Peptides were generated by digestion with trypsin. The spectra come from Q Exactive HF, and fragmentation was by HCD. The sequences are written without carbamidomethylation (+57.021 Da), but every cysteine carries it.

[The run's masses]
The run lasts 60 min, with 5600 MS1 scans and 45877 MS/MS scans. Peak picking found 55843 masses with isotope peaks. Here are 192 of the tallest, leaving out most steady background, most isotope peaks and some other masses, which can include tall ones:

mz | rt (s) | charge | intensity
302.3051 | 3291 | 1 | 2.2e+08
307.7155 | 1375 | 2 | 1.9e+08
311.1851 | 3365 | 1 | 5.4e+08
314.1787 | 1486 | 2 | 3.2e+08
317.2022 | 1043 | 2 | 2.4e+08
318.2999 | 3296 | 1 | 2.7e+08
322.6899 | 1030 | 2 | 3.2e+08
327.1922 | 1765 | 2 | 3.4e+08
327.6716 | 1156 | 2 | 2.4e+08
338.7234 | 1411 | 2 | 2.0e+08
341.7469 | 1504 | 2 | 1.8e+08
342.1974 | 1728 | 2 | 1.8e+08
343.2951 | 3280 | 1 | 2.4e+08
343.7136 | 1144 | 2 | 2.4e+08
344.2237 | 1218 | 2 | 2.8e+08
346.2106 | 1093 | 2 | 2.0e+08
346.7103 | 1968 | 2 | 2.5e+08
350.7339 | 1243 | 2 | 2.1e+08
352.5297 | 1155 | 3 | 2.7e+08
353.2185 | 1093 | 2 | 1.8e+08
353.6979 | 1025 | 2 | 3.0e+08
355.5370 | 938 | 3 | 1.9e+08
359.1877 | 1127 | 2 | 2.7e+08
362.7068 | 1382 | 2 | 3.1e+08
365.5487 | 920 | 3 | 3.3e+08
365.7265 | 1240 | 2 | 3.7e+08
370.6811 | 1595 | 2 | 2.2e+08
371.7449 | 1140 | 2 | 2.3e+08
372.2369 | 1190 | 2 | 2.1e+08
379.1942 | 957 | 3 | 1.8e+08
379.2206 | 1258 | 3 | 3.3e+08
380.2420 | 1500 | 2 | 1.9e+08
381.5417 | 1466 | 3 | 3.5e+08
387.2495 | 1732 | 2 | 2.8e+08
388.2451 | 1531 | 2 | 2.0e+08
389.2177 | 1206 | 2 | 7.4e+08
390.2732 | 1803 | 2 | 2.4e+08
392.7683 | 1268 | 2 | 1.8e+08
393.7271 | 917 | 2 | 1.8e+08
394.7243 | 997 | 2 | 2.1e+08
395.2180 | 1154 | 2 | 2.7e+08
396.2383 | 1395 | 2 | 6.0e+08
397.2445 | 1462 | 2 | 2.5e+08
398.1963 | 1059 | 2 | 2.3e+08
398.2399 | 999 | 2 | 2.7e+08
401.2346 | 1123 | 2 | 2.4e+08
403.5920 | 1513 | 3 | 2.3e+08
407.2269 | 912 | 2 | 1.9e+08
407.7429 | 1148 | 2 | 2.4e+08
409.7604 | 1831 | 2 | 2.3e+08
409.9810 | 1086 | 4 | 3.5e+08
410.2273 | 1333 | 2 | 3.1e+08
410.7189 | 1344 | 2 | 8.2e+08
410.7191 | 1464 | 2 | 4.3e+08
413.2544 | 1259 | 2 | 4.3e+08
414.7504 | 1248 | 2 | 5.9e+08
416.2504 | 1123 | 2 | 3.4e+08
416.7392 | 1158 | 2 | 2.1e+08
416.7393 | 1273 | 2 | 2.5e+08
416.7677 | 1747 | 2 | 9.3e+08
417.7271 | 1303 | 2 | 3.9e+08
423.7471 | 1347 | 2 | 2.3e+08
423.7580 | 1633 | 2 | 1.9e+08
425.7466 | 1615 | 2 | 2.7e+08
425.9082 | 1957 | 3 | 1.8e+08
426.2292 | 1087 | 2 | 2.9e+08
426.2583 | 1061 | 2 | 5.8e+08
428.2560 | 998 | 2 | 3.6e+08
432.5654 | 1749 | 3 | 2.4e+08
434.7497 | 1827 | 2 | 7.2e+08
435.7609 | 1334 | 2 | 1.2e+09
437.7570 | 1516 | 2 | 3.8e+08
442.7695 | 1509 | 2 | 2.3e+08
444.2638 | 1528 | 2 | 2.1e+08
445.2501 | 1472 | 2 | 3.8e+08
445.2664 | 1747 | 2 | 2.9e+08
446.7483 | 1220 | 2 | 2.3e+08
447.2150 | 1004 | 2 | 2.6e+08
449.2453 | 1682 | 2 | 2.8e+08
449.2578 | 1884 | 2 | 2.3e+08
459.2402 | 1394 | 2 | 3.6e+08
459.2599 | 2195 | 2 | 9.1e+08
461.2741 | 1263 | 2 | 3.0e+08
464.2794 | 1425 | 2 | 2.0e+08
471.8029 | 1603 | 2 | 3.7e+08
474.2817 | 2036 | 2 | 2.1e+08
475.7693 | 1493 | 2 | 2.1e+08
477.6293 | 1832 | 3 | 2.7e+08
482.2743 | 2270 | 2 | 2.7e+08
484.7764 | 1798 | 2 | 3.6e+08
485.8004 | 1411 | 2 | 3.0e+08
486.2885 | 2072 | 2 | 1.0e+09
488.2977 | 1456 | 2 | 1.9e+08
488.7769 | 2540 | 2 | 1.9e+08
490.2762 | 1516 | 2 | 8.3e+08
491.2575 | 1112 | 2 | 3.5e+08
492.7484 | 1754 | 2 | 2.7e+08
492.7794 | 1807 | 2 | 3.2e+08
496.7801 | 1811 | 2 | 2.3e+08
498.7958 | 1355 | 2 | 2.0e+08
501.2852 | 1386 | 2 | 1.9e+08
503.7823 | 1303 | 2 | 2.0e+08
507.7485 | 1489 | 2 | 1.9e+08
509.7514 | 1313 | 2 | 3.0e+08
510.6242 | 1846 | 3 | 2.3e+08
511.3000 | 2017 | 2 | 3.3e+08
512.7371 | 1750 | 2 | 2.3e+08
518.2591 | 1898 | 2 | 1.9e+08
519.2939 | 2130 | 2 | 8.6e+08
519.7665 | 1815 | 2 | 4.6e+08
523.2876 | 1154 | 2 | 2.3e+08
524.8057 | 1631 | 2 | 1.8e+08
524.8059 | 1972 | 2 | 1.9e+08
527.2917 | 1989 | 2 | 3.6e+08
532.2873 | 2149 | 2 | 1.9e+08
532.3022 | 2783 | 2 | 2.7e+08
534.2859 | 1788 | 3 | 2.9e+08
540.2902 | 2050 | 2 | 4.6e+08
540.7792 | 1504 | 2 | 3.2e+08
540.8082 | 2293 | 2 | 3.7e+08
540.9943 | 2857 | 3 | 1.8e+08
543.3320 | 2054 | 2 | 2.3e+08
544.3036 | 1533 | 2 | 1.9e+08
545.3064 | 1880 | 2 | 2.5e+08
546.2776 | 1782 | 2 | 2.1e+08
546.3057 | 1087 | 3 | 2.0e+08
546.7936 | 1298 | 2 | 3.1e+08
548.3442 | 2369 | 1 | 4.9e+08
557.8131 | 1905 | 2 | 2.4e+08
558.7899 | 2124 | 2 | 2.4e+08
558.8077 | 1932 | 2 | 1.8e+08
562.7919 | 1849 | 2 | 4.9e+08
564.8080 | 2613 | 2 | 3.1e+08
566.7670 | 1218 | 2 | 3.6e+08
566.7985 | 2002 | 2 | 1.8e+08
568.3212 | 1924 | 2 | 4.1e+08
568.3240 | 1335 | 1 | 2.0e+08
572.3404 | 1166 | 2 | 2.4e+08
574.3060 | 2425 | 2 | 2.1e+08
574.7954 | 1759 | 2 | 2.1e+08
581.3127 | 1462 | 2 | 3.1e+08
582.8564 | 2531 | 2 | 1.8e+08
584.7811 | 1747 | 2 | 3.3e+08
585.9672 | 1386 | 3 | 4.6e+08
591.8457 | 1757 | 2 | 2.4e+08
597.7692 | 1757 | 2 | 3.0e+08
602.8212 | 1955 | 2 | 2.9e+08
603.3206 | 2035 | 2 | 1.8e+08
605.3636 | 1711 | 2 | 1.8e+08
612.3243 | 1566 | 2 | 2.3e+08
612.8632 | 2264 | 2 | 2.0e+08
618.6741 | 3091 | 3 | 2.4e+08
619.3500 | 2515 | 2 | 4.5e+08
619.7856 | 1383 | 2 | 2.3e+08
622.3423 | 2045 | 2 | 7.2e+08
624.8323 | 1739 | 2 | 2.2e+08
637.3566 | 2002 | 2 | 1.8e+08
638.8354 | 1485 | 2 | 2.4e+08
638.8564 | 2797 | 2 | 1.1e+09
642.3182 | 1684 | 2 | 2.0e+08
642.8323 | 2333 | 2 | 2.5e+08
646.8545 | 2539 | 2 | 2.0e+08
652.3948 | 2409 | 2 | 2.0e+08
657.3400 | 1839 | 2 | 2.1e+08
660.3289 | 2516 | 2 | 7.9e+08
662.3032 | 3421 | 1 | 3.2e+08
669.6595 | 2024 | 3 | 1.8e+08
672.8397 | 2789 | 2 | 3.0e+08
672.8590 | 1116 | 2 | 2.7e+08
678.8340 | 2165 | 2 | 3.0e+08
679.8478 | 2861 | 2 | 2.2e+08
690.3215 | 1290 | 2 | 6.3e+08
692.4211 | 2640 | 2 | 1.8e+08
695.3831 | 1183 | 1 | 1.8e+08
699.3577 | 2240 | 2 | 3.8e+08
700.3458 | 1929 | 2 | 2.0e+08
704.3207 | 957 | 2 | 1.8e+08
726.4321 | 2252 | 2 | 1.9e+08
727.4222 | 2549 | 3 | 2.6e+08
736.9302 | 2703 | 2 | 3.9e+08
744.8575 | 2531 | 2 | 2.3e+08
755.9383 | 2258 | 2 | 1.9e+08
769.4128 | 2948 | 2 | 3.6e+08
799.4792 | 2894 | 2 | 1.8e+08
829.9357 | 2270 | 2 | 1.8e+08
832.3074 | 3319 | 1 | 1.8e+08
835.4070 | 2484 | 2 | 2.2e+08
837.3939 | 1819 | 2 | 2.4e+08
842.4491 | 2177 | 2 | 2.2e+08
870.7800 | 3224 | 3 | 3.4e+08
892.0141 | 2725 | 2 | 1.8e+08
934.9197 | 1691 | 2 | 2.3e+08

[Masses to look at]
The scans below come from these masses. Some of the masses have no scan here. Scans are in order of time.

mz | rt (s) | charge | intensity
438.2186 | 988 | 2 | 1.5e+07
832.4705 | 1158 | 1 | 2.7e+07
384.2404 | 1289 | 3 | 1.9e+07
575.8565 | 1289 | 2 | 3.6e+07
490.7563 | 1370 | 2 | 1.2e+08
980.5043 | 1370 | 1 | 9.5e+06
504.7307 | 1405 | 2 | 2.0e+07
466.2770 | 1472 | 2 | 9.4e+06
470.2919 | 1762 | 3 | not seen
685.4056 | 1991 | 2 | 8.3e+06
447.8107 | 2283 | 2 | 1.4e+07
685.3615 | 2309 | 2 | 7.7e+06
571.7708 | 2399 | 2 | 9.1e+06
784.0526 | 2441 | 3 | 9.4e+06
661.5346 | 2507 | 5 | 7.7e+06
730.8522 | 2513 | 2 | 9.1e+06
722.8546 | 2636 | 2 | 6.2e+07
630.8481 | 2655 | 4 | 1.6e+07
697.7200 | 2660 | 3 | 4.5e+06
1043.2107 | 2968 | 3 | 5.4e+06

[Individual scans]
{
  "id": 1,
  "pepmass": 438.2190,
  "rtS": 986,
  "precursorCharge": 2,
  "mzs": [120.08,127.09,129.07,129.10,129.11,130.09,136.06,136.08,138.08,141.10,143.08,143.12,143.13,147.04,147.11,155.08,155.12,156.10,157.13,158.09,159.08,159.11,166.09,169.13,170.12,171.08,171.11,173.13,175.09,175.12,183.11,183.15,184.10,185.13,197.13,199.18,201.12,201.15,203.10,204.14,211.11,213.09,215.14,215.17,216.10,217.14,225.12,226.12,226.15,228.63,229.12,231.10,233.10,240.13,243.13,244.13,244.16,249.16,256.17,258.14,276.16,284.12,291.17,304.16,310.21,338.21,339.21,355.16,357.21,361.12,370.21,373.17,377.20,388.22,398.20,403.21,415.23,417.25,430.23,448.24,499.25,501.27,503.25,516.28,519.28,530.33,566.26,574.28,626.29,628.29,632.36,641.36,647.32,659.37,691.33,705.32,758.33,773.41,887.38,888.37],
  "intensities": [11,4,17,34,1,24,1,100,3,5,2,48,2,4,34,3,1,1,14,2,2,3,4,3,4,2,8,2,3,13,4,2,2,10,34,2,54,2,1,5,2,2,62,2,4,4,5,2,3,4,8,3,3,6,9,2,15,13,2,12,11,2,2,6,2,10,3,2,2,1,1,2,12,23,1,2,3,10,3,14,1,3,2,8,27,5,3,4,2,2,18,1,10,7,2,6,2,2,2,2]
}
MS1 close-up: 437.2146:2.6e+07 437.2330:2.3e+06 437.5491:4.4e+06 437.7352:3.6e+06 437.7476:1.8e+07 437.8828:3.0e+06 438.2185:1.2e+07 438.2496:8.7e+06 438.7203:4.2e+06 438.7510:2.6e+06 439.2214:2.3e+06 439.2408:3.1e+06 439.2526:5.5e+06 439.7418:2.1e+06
Annotation: 147.11 y1 +K, 204.14 y2 +G, 291.17 y3 +S, 388.22 y4 +P, 503.25 y5 +D, 574.28 y6 +A, 705.32 y7 +M, 171.11 b2 +GL, 129.10 y1-H2O, 130.09 y1-NH3, 370.21 y4-H2O, 143.12 a2
ID: GLMADPSGK
Probability correct: 0.99

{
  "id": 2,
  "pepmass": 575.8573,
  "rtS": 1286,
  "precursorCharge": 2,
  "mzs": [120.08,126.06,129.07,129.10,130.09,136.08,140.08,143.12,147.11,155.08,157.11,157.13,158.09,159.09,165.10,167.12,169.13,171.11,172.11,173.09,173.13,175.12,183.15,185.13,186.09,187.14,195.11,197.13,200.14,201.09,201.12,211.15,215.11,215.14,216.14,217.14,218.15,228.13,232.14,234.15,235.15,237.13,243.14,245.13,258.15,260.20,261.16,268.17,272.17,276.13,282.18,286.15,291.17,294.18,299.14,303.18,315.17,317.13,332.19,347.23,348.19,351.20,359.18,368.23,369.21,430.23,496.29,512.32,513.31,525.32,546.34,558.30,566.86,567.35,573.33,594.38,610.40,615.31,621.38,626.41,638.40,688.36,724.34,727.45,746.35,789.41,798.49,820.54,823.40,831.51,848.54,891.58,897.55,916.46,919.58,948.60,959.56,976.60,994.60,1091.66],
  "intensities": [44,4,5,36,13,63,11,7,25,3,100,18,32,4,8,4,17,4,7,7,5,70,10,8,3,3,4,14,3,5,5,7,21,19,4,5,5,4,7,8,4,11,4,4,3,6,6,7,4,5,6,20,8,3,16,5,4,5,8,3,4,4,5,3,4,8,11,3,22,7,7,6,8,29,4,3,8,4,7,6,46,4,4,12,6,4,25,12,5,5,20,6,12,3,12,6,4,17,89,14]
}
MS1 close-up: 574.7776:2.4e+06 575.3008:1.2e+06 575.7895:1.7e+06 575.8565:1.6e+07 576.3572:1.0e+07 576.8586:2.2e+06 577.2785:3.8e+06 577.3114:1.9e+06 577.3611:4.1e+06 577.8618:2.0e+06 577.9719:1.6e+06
Annotation: 175.12 y1 +R, 232.14 y2 +G, 303.18 y3 +A, 513.31 y5 +PI, 626.41 y6 +L, 727.45 y7 +T, 798.49 y8 +A, 897.55 y9 +V, 994.60 y10 +P, 525.32 b5, 638.40 b6 +L, 368.23 b7(2+) +P, 848.54 b8 +I, 919.58 b9 +A, 976.60 b10 +G, 157.11 y1-H2O, 158.09 y1-NH3, 215.11 y2-NH3, 286.15 y3-NH3, 496.29 y5-NH3, 237.13 b2-NH3, 621.38 b6-NH3, 831.51 b8-NH3, 959.56 b10-NH3, 610.40 a6, 820.54 a8, 891.58 a9, 948.60 a10, 566.86 precursor-H2O(2+), 567.35 precursor-NH3(2+), 129.07 int(AG), 143.12 int(VA-CO), 155.08 int(AT-H2O), 157.13 int(IA-CO), 169.13 int(PV-CO), 171.11 int(VA), 173.09 int(AT), 183.15 int(LP-CO), 185.13 int(IA), 187.14 int(TL-CO), 197.13 int(PV), 211.15 int(LP), 215.14 int(TL), 268.17 int(PVA), 282.18 int(PIA), 369.21 int(PVAT)
ID: RPVATLPIAGR
Probability correct: 0.99

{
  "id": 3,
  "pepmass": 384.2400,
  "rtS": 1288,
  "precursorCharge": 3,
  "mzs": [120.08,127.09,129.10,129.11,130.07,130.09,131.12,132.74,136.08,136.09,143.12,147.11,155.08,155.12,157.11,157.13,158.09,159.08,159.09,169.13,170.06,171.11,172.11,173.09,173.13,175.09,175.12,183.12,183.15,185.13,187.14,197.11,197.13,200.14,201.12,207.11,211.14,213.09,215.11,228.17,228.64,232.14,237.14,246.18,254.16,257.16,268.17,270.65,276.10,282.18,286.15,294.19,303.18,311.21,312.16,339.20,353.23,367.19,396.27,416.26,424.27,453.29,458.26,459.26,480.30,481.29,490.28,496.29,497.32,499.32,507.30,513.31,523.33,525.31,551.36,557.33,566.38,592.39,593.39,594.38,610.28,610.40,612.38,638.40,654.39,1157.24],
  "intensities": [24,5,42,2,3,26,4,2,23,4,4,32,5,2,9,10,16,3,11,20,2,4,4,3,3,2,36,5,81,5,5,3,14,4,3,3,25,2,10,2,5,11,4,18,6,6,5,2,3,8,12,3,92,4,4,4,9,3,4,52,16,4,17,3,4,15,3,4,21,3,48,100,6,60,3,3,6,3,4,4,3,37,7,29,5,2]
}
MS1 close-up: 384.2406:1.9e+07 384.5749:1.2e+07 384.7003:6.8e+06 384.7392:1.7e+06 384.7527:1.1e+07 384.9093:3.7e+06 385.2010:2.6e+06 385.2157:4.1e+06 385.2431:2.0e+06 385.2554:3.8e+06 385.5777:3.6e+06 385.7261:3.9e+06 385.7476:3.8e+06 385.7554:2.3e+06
Same neutral mass as scan 2, at another charge and at about the same time. The peaks in common include that scan's b5, b6, y1, y2, y3 and y5.
Annotation: 175.12 y1 +R, 232.14 y2 +G, 303.18 y3 +A, 416.26 y4 +I, 513.31 y5 +P, 257.16 y5(2+), 254.16 b2 +RP, 353.23 b3 +V, 424.27 b4 +A, 525.31 b5 +T, 638.40 b6 +L, 157.11 y1-H2O, 158.09 y1-NH3, 215.11 y2-NH3, 286.15 y3-NH3, 496.29 y5-NH3, 237.14 b2-NH3, 507.30 b5-H2O, 129.11 a1, 396.27 a4, 497.32 a5, 610.40 a6, 143.12 int(VA-CO), 155.08 int(AT-H2O), 157.13 int(IA-CO), 169.13 int(PV-CO), 171.11 int(VA), 173.09 int(AT), 183.15 int(LP-CO), 185.13 int(IA), 197.13 int(PV), 211.14 int(LP), 268.17 int(PVA), 282.18 int(PIA), 339.20 int(PIAG)
ID: RPVATLPIAGR
Probability correct: 0.99

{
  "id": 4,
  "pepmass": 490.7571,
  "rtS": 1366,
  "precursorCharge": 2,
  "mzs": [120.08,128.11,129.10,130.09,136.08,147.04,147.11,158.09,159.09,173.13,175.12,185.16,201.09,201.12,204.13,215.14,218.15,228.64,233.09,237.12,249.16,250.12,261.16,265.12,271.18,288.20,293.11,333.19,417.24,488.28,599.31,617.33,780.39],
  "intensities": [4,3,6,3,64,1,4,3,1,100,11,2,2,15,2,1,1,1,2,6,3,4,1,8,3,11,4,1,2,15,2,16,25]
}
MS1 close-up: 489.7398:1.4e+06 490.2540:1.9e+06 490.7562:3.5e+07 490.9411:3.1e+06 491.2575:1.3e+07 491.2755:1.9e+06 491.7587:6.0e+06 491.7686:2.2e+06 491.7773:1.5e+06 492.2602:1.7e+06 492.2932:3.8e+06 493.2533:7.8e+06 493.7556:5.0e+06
Annotation: 175.12 y1 +R, 288.20 y2 +L, 417.24 y3 +E, 488.28 y4 +A, 617.33 y5 +E, 780.39 y6 +Y, 201.12 b2 +SL, 158.09 y1-NH3, 271.18 y2-NH3, 599.31 y5-H2O, 173.13 a2, 201.09 int(EA), 265.12 int(YE-CO), 293.11 int(YE), 136.08 immonium Y
ID: SLYEAELR
Probability correct: 0.99

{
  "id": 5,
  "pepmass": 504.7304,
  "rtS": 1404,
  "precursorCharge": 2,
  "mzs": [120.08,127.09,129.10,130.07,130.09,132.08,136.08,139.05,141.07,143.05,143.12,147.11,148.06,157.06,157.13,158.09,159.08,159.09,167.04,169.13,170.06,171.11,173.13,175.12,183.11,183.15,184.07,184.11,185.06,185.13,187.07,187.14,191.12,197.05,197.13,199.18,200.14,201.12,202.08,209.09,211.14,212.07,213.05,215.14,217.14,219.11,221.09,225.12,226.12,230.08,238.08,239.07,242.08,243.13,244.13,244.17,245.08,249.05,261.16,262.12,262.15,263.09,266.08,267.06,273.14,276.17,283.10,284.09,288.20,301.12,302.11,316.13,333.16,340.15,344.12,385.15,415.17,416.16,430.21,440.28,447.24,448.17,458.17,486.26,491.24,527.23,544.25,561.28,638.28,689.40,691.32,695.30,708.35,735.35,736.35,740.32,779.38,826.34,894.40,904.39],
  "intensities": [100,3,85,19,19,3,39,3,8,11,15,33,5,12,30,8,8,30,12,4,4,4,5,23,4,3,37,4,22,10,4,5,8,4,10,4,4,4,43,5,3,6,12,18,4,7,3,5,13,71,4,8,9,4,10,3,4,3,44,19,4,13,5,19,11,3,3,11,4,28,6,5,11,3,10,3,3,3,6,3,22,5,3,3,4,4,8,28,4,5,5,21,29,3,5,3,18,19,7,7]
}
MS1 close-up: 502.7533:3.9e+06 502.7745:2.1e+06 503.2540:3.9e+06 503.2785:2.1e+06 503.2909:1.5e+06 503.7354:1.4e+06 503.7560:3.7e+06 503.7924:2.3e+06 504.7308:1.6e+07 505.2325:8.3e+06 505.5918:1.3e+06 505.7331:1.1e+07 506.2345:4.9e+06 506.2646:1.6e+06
Annotation: 147.11 y1 +K, 261.16 y2 +N, 447.24 y3 +W, 561.28 y4 +N, 708.35 y5 +F, 779.38 y6 +A, 894.40 y7 +D, 230.08 b2 +ND, 129.10 y1-H2O, 130.09 y1-NH3, 244.13 y2-NH3, 430.21 y3-NH3, 544.25 y4-NH3, 691.32 y5-NH3, 212.07 b2-H2O, 213.05 b2-NH3, 283.10 b3-H2O, 284.09 b3-NH3, 202.08 a2, 191.12 int(AF-CO), 219.11 int(AF), 262.12 int(FN), 333.16 int(AFN), 415.17 int(NWN), 120.08 immonium F, 159.09 immonium W
ID: NDAFNWNK
Probability correct: 0.99

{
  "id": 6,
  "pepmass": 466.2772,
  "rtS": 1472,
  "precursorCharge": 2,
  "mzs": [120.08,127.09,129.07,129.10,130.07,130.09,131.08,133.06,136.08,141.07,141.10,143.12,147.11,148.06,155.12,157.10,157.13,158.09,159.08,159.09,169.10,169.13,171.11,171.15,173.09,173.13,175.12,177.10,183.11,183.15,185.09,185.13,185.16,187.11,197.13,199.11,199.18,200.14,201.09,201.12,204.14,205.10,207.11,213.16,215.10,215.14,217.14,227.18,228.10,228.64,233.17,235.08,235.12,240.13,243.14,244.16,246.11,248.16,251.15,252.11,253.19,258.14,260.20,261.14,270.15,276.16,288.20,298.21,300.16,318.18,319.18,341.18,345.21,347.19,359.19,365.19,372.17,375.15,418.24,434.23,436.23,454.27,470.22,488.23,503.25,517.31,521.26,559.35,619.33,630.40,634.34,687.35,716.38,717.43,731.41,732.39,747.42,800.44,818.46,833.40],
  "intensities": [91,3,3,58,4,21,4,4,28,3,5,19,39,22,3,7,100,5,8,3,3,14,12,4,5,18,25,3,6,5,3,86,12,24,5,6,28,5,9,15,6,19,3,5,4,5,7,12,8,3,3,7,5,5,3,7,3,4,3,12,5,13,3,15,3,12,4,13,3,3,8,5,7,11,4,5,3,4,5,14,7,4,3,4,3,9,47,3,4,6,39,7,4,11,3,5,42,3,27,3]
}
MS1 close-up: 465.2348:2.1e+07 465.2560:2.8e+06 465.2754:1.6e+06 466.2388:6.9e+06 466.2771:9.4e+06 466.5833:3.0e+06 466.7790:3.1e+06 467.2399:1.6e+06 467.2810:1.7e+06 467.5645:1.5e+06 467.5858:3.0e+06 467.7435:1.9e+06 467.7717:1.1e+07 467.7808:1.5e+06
Annotation: 147.11 y1 +K, 276.16 y2 +E, 347.19 y3 +A, 434.23 y4 +S, 521.26 y5 +S, 634.34 y6 +L, 747.42 y7 +L, 818.46 y8 +A, 185.13 b2 +LA, 298.21 b3 +L, 129.10 y1-H2O, 130.09 y1-NH3, 258.14 y2-H2O, 503.25 y5-H2O, 157.13 a2, 228.10 int(SSA-H2O), 246.11 int(SSA), 359.19 int(LSSA), 375.15 int(SSAE)
ID: LALLSSAEK
Probability correct: 0.99

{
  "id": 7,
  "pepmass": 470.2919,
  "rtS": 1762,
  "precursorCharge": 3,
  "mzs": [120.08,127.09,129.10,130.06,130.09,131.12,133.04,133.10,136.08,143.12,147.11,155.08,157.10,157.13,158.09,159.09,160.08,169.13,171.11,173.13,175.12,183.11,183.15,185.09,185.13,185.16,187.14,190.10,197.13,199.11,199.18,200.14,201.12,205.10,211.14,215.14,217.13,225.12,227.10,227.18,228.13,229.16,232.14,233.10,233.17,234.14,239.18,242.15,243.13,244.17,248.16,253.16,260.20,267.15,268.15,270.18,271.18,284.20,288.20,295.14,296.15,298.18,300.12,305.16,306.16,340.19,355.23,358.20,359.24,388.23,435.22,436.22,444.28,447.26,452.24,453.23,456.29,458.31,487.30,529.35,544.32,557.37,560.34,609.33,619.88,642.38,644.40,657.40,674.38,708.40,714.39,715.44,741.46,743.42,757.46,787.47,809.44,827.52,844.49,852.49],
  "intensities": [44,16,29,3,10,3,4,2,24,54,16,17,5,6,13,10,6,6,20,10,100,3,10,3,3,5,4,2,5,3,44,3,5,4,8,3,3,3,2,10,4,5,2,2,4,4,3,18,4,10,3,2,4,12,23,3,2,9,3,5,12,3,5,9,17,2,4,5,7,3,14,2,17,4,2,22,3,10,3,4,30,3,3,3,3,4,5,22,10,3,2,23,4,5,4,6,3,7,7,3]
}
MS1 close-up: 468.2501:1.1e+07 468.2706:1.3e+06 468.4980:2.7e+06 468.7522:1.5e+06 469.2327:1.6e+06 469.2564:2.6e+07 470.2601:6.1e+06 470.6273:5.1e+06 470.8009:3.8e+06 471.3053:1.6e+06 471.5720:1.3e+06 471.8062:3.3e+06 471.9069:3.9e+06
Annotation: 175.12 y1 +R, 288.20 y2 +I, 359.24 y3 +A, 458.31 y4 +V, 557.37 y5 +V, 741.46 y7 +PS, 619.88 y11(2+), 171.11 b2 +GI, 270.18 b3 +V, 852.49 b8, 158.09 y1-NH3, 271.18 y2-NH3, 143.12 a2, 284.20 int(VAI)
ID: GIVLREPSVVAIR
Probability correct: 0.99

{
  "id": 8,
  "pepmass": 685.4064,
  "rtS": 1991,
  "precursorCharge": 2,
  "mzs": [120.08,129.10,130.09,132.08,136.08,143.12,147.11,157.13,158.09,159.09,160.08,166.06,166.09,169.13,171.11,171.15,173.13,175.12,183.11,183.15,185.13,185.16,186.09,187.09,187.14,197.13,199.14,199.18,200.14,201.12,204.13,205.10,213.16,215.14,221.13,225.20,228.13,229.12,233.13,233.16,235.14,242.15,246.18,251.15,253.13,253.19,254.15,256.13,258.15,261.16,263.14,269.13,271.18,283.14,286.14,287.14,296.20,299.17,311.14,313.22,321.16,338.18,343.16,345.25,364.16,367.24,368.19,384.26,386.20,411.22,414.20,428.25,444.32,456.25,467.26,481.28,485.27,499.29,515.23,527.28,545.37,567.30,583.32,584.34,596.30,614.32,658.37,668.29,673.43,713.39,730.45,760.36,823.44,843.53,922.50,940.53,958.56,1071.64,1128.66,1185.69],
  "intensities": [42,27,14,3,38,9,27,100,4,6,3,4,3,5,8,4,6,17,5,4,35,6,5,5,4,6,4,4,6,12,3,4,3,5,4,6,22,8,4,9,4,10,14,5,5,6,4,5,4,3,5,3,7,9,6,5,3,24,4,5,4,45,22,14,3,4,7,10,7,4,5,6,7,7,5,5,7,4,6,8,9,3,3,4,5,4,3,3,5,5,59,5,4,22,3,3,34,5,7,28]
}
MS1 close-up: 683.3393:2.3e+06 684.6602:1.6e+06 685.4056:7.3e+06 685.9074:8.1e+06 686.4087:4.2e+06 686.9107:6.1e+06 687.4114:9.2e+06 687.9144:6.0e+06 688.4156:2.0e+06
Annotation: 147.11 y1 +K, 246.18 y2 +V, 345.25 y3 +V, 444.32 y4 +V, 545.37 y5 +T, 673.43 y6 +Q, 730.45 y7 +G, 843.53 y8 +I, 958.56 y9 +D, 1071.64 y10 +L, 1128.66 y11 +G, 1185.69 y12 +G, 185.13 b2 +AL, 242.15 b3 +G, 299.17 b4 +G, 527.28 b6 +LD, 129.10 y1-H2O, 130.09 y1-NH3, 584.34 y12-H2O(2+), 157.13 a2, 271.18 a4, 499.29 a6, 143.12 int(LG-CO), 158.09 int(GQ-CO), 171.11 int(LG), 171.15 int(VV-CO), 173.13 int(TV-CO), 183.11 int(TV-H2O), 186.09 int(GQ), 199.14 int(VV), 201.12 int(TV), 228.13 int(LGG), 269.13 int(GQT-H2O), 286.14 int(GLD), 287.14 int(GQT), 343.16 int(GGLD), 386.20 int(GQTV), 414.20 int(DIGQ), 428.25 int(QTVV)
ID: ALGGLDIGQTVVVK
Probability correct: 0.99

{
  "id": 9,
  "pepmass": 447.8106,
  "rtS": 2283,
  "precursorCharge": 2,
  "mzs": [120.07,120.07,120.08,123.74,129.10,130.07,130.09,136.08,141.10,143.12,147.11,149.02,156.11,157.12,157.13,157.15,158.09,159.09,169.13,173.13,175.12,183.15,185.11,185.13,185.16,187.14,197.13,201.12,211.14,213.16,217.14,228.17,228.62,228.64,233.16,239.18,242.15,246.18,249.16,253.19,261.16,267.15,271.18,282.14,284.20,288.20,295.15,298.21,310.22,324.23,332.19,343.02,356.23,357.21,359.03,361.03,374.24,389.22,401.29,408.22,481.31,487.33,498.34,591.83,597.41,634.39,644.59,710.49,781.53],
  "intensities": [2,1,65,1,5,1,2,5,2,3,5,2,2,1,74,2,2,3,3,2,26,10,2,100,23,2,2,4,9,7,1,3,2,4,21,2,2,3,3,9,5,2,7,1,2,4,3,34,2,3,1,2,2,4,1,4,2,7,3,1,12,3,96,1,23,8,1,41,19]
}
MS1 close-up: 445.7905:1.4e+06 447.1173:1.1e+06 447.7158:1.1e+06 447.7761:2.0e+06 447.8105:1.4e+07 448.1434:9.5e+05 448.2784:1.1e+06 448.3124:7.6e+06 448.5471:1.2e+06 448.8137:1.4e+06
Annotation: none made
ID: not identified

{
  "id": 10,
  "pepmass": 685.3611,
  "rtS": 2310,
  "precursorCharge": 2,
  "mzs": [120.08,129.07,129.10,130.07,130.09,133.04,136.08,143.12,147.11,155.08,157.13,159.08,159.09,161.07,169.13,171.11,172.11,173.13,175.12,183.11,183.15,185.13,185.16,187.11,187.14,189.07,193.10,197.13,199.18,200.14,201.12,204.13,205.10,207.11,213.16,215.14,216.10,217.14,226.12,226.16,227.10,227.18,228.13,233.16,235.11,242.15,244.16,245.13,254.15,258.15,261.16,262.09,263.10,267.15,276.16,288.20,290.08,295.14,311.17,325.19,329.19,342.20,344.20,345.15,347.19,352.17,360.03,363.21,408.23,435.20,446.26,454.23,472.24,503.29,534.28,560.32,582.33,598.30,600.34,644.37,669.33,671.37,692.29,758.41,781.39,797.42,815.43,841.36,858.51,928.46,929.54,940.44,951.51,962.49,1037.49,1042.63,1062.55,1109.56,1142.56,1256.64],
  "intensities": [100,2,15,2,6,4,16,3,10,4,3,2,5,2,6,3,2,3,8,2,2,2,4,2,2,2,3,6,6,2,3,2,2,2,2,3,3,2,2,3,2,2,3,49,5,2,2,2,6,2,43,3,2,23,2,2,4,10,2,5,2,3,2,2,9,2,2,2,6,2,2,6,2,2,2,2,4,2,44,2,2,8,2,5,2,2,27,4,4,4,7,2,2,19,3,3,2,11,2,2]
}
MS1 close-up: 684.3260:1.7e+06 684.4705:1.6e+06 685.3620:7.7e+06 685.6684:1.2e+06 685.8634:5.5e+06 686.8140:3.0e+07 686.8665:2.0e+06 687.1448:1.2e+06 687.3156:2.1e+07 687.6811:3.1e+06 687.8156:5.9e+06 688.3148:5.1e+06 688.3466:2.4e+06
Annotation: 147.11 y1 +K, 276.16 y2 +E, 347.19 y3 +A, 446.26 y4 +V, 600.34 y6 +PG, 671.37 y7 +A, 758.41 y8 +S, 815.43 y9 +G, 962.49 y10 +F, 1109.56 y11 +F, 1256.64 y12 +F, 261.16 b2 +IF, 408.23 b3 +F, 129.10 y1-H2O, 130.09 y1-NH3, 258.15 y2-H2O, 329.19 y3-H2O, 582.33 y6-H2O, 797.42 y9-H2O, 233.16 a2, 143.12 int(VA-CO), 155.08 int(PG), 159.08 int(SA), 171.11 int(VA), 205.10 int(FG), 216.10 int(GSA), 226.12 int(APG), 228.13 int(GVA), 254.15 int(PGV), 267.15 int(FF-CO), 295.14 int(FF), 325.19 int(APGV), 352.17 int(FFG), 454.23 int(PGVAE), 120.08 immonium F
ID: IFFFGSAPGVAEK
Probability correct: 0.99
Another precursor seems to contribute: LLDVFTSTVMSR, 2+, precursor 684.86. Ions: 175.12 y1, 227.18 b2, 342.20 b3, 781.39 y7, 928.46 y8, 1142.56 y10

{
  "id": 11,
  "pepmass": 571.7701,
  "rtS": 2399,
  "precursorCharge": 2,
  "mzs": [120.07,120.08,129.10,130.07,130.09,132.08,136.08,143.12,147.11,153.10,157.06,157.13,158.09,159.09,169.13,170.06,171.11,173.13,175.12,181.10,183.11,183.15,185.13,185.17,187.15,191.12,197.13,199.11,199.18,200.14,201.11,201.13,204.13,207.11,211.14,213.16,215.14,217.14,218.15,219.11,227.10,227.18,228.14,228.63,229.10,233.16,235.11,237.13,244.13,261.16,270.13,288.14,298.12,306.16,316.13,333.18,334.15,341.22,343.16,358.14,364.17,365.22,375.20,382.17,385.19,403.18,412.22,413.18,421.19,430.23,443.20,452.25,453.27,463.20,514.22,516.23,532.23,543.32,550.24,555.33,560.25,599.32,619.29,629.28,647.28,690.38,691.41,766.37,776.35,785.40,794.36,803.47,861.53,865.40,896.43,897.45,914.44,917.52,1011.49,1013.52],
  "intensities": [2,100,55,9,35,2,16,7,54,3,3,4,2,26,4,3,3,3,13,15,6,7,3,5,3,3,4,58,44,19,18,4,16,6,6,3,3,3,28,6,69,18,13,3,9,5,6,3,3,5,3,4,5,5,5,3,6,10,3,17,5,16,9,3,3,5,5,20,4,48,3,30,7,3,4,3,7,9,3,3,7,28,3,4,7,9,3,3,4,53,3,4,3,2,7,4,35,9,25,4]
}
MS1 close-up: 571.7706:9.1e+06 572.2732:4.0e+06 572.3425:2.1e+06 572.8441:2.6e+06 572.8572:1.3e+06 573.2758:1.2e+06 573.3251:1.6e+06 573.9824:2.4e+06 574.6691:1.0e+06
Annotation: 147.11 y1 +K, 785.40 y6, 914.44 y7 +E, 1011.49 y8 +P, 229.10 b2 +MP, 358.14 b3 +E, 129.10 y1-H2O, 130.09 y1-NH3, 896.43 y7-H2O, 201.11 a2
ID: MPEHLQEMK
Probability correct: 0.50

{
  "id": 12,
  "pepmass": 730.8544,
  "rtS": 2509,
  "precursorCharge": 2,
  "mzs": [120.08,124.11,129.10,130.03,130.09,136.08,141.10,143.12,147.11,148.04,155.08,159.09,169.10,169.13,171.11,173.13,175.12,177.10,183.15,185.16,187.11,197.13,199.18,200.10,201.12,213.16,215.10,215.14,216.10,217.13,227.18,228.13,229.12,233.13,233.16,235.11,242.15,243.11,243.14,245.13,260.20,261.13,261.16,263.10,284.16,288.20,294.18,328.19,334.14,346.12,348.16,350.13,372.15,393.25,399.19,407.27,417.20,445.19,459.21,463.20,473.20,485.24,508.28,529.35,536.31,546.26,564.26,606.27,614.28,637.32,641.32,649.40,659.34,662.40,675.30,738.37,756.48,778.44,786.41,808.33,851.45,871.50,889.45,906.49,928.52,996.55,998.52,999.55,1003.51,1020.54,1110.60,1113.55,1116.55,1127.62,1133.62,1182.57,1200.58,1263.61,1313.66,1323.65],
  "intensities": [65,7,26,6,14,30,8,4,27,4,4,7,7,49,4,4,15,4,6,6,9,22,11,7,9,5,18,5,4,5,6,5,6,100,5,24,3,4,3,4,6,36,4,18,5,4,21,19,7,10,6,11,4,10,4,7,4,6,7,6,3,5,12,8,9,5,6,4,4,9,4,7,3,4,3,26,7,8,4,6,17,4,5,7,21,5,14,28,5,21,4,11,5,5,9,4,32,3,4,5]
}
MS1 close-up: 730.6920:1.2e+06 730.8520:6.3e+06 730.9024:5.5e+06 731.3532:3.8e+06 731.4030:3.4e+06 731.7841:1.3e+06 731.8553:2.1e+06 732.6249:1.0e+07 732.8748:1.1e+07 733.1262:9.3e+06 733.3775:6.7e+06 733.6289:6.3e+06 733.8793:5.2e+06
Annotation: 147.11 y1 +K, 294.18 y2 +F, 393.25 y3 +V, 508.28 y4 +D, 637.32 y5 +E, 738.37 y6 +T, 851.45 y7 +L, 998.52 y8 +F, 1113.55 y9 +D, 1200.58 y10 +S, 1313.66 y11 +L, 261.13 b2 +M[Oxidation]L, 348.16 b3 +S, 129.10 y1-H2O, 130.09 y1-NH3, 1182.57 y10-H2O, 197.13 b2-CH4SO, 284.16 b3-CH4SO, 399.19 b4-CH4SO, 546.26 b5-CH4SO, 659.34 b6-CH4SO, 233.13 a2, 346.12 int(TED), 350.13 int(SDF), 445.19 int(TEDV), 459.21 int(LTED), 120.08 immonium F
ID: M[Oxidation]LSDFLTEDVFK
Probability correct: 0.99
Another precursor seems to contribute: VDLLNQEIEFLK, 2+, precursor 730.90. Ions: 215.10 b2, 260.20 y2, 328.19 b3, 407.27 y3, 536.31 y4, 649.40 y5, 778.44 y6, 906.49 y7, 1020.54 y8, 1133.62 y9

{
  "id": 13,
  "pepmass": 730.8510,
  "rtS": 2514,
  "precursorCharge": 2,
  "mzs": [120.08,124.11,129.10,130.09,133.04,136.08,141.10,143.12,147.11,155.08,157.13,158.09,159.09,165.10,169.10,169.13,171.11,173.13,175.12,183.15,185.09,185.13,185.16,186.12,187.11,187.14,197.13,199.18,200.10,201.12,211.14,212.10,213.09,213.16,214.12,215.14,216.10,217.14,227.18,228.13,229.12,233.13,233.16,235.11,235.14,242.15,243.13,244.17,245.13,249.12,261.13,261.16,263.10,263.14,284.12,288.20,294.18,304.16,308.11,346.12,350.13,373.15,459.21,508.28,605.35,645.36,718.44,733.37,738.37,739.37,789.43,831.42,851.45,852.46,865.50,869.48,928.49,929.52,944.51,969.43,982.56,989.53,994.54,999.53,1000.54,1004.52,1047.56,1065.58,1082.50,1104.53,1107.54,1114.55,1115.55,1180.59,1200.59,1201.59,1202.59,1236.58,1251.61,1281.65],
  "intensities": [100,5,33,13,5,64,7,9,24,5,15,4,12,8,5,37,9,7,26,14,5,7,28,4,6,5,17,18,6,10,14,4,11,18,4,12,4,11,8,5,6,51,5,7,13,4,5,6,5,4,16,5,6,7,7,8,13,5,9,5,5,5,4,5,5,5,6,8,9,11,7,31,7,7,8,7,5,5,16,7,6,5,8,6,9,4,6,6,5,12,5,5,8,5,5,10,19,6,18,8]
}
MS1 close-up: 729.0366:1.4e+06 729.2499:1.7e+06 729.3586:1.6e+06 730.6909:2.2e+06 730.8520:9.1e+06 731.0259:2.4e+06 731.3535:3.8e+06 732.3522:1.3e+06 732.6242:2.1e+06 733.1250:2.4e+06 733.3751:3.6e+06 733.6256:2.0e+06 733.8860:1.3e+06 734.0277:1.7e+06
Same precursor as scan 12 and at about the same time. The peaks in common include scan 12's b2, y1, y2, y4, y6, y7 and y10.
Annotation: 147.11 y1 +K, 294.18 y2 +F, 508.28 y4 +DV, 738.37 y6 +TE, 851.45 y7 +L, 1200.59 y10 +SDF, 261.13 b2 +M[Oxidation]L, 129.10 y1-H2O, 130.09 y1-NH3, 197.13 b2-CH4SO, 233.13 a2, 346.12 int(TED), 120.08 immonium F
ID: M[Oxidation]LSDFLTEDVFK
Probability correct: 0.99

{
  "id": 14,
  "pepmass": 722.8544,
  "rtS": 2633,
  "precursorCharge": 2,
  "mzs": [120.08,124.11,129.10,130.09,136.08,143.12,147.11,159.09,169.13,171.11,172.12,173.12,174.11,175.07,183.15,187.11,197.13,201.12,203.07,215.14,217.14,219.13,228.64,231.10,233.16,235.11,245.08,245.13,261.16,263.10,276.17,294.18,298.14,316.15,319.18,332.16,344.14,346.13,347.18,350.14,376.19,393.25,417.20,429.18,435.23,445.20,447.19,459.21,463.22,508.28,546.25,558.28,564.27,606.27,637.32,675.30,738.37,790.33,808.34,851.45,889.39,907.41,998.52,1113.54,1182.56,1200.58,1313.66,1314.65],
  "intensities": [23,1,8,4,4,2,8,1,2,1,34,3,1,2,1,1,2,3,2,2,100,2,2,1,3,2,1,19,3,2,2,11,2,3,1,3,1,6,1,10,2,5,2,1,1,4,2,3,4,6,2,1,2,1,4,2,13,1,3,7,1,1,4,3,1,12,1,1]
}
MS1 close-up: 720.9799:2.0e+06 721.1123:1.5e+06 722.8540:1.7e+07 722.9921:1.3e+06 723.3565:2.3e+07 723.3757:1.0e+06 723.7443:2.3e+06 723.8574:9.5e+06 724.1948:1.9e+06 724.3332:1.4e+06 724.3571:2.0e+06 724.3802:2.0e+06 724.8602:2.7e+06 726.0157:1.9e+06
Relative to scan 13, the neutral mass is about 15.99 Da lighter. Shared peaks include that scan's y1, y2, y4, y6, y7 and y10. Moved by the same mass: that scan's b2 to 245.13.
Annotation: 147.11 y1 +K, 294.18 y2 +F, 393.25 y3 +V, 508.28 y4 +D, 637.32 y5 +E, 738.37 y6 +T, 851.45 y7 +L, 998.52 y8 +F, 1113.54 y9 +D, 1200.58 y10 +S, 1313.66 y11 +L, 245.13 b2 +ML, 332.16 b3 +S, 447.19 b4 +D, 129.10 y1-H2O, 130.09 y1-NH3, 276.17 y2-H2O, 1182.56 y10-H2O, 429.18 b4-H2O, 217.14 a2, 175.07 int(SD-CO), 197.13 int(LT-H2O), 201.12 int(LS), 203.07 int(SD), 215.14 int(LT), 231.10 int(TE), 233.16 int(FL-CO), 235.11 int(DF-CO), 261.16 int(FL), 263.10 int(DF), 298.14 int(LSD-H2O), 316.15 int(LSD), 344.14 int(EDV), 346.13 int(TED), 350.14 int(SDF), 376.19 int(DFL), 445.20 int(TEDV), 459.21 int(LTED), 463.22 int(LSDF), 120.08 immonium F
ID: MLSDFLTEDVFK
Probability correct: 0.99

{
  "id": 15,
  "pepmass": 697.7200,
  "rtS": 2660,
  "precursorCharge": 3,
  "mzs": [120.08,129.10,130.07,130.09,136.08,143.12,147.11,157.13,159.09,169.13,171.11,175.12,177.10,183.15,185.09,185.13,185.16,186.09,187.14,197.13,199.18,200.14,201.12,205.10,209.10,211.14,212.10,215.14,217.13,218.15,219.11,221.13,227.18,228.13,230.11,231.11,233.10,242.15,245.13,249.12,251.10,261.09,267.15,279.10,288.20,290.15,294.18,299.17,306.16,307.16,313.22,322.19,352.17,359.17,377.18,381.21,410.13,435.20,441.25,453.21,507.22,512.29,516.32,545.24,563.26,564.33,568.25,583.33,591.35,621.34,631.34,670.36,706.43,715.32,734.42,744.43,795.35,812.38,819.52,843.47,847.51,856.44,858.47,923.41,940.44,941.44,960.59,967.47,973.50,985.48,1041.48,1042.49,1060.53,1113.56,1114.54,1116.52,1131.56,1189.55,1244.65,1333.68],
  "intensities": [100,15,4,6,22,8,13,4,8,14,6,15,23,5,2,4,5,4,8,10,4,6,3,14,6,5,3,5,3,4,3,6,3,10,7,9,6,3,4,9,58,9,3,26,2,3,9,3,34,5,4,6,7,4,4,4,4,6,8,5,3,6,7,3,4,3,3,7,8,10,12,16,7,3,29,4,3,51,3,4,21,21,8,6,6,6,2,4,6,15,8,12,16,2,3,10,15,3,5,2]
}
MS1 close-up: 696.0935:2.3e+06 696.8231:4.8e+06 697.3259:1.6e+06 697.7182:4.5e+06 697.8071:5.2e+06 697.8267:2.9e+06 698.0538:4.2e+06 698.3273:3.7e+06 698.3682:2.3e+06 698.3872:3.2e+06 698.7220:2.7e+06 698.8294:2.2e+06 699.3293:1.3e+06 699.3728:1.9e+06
Annotation: 175.12 y1 +R, 288.20 y2 +I, 516.32 y4 +EV, 631.34 y5 +D, 744.43 y6 +I, 858.47 y7 +N, 973.50 y8 +D, 1060.53 y9 +S, 1131.56 y10 +A, 1244.65 y11 +I, 209.10 b2 +AH, 322.19 b3 +I, 621.34 b6 +LEG, 734.42 b7 +L, 847.51 b8 +I, 960.59 b9 +I, 1113.56 y10-H2O, 1114.54 y10-NH3, 706.43 a7
ID: AHILEGLIIASDNIDEVIR
Probability correct: 0.99

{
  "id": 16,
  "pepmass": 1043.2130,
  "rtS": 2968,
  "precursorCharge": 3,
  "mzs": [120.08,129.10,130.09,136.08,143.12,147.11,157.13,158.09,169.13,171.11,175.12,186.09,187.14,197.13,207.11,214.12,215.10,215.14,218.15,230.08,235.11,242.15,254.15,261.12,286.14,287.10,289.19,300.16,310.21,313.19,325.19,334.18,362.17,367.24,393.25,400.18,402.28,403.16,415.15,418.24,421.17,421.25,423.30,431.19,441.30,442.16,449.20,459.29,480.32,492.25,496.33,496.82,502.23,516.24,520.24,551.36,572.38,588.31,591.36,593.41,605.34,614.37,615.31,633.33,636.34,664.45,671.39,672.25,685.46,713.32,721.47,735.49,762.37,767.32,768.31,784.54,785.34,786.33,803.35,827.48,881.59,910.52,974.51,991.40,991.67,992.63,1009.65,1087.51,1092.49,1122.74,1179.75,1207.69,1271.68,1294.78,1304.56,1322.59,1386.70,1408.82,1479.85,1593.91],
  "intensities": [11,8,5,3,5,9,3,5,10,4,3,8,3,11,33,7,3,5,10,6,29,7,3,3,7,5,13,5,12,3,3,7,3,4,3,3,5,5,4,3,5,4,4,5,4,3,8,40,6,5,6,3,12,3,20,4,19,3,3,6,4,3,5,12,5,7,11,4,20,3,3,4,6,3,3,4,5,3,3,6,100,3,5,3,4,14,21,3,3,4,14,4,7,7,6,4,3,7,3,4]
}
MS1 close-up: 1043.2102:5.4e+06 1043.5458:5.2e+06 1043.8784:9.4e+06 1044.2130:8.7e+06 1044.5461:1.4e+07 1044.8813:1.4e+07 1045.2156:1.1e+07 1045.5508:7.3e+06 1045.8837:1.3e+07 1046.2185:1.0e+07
Annotation: 147.11 y1 +K, 218.15 y2 +A, 289.19 y3 +A, 402.28 y4 +L, 459.29 y5 +G, 572.38 y6 +I, 685.46 y7 +L, 784.54 y8 +V, 881.59 y9 +P, 441.30 y9(2+), 1009.65 y10 +Q, 1122.74 y11 +L, 1179.75 y12 +G, 1294.78 y13 +D, 1408.82 y14 +N, 1479.85 y15 +A, 1593.91 y16 +N, 235.11 b2 +SF, 334.18 b3 +V, 449.20 b4 +D, 520.24 b5 +A, 633.33 b6 +I, 762.37 b7 +E, 1092.49 b10 +NDT, 1322.59 b12 +ET, 129.10 y1-H2O, 130.09 y1-NH3, 431.19 b4-H2O, 502.23 b5-H2O, 615.31 b6-H2O, 1304.56 b12-H2O, 207.11 a2, 492.25 a5, 143.12 int(GL-CO), 158.09 int(NA-CO), 169.13 int(PV-CO), 171.11 int(GL), 186.09 int(NA), 187.14 int(TI-CO), 197.13 int(PV), 214.12 int(VN), 215.10 int(VD), 215.14 int(TI), 230.08 int(ND), 242.15 int(LQ), 286.14 int(VDA), 287.10 int(NDG), 310.21 int(PVL), 313.19 int(GLAA), 325.19 int(QPV), 362.17 int(FVD), 400.18 int(NDGL), 423.30 int(PVLI), 480.32 int(PVLIG), 593.41 int(PVLIGL), 120.08 immonium F
ID: SFVDAIENDTETIVNANDGLQPVLIGLAAK
Probability correct: 0.99

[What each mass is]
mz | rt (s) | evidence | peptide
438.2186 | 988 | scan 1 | GLMADPSGK
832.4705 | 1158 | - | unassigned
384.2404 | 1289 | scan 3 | RPVATLPIAGR
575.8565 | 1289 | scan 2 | RPVATLPIAGR
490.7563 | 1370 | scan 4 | SLYEAELR
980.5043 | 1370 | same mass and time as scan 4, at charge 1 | SLYEAELR
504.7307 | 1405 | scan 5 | NDAFNWNK
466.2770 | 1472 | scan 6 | LALLSSAEK
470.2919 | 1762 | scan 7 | GIVLREPSVVAIR
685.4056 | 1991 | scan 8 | ALGGLDIGQTVVVK
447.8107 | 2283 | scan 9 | unassigned
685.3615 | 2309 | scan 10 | IFFFGSAPGVAEK
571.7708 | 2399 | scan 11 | MPEHLQEMK (uncertain)
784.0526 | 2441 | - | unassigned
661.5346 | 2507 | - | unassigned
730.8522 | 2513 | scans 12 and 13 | M[Oxidation]LSDFLTEDVFK
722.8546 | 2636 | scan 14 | MLSDFLTEDVFK
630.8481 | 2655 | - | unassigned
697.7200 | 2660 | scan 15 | AHILEGLIIASDNIDEVIR
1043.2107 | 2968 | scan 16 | SFVDAIENDTETIVNANDGLQPVLIGLAAK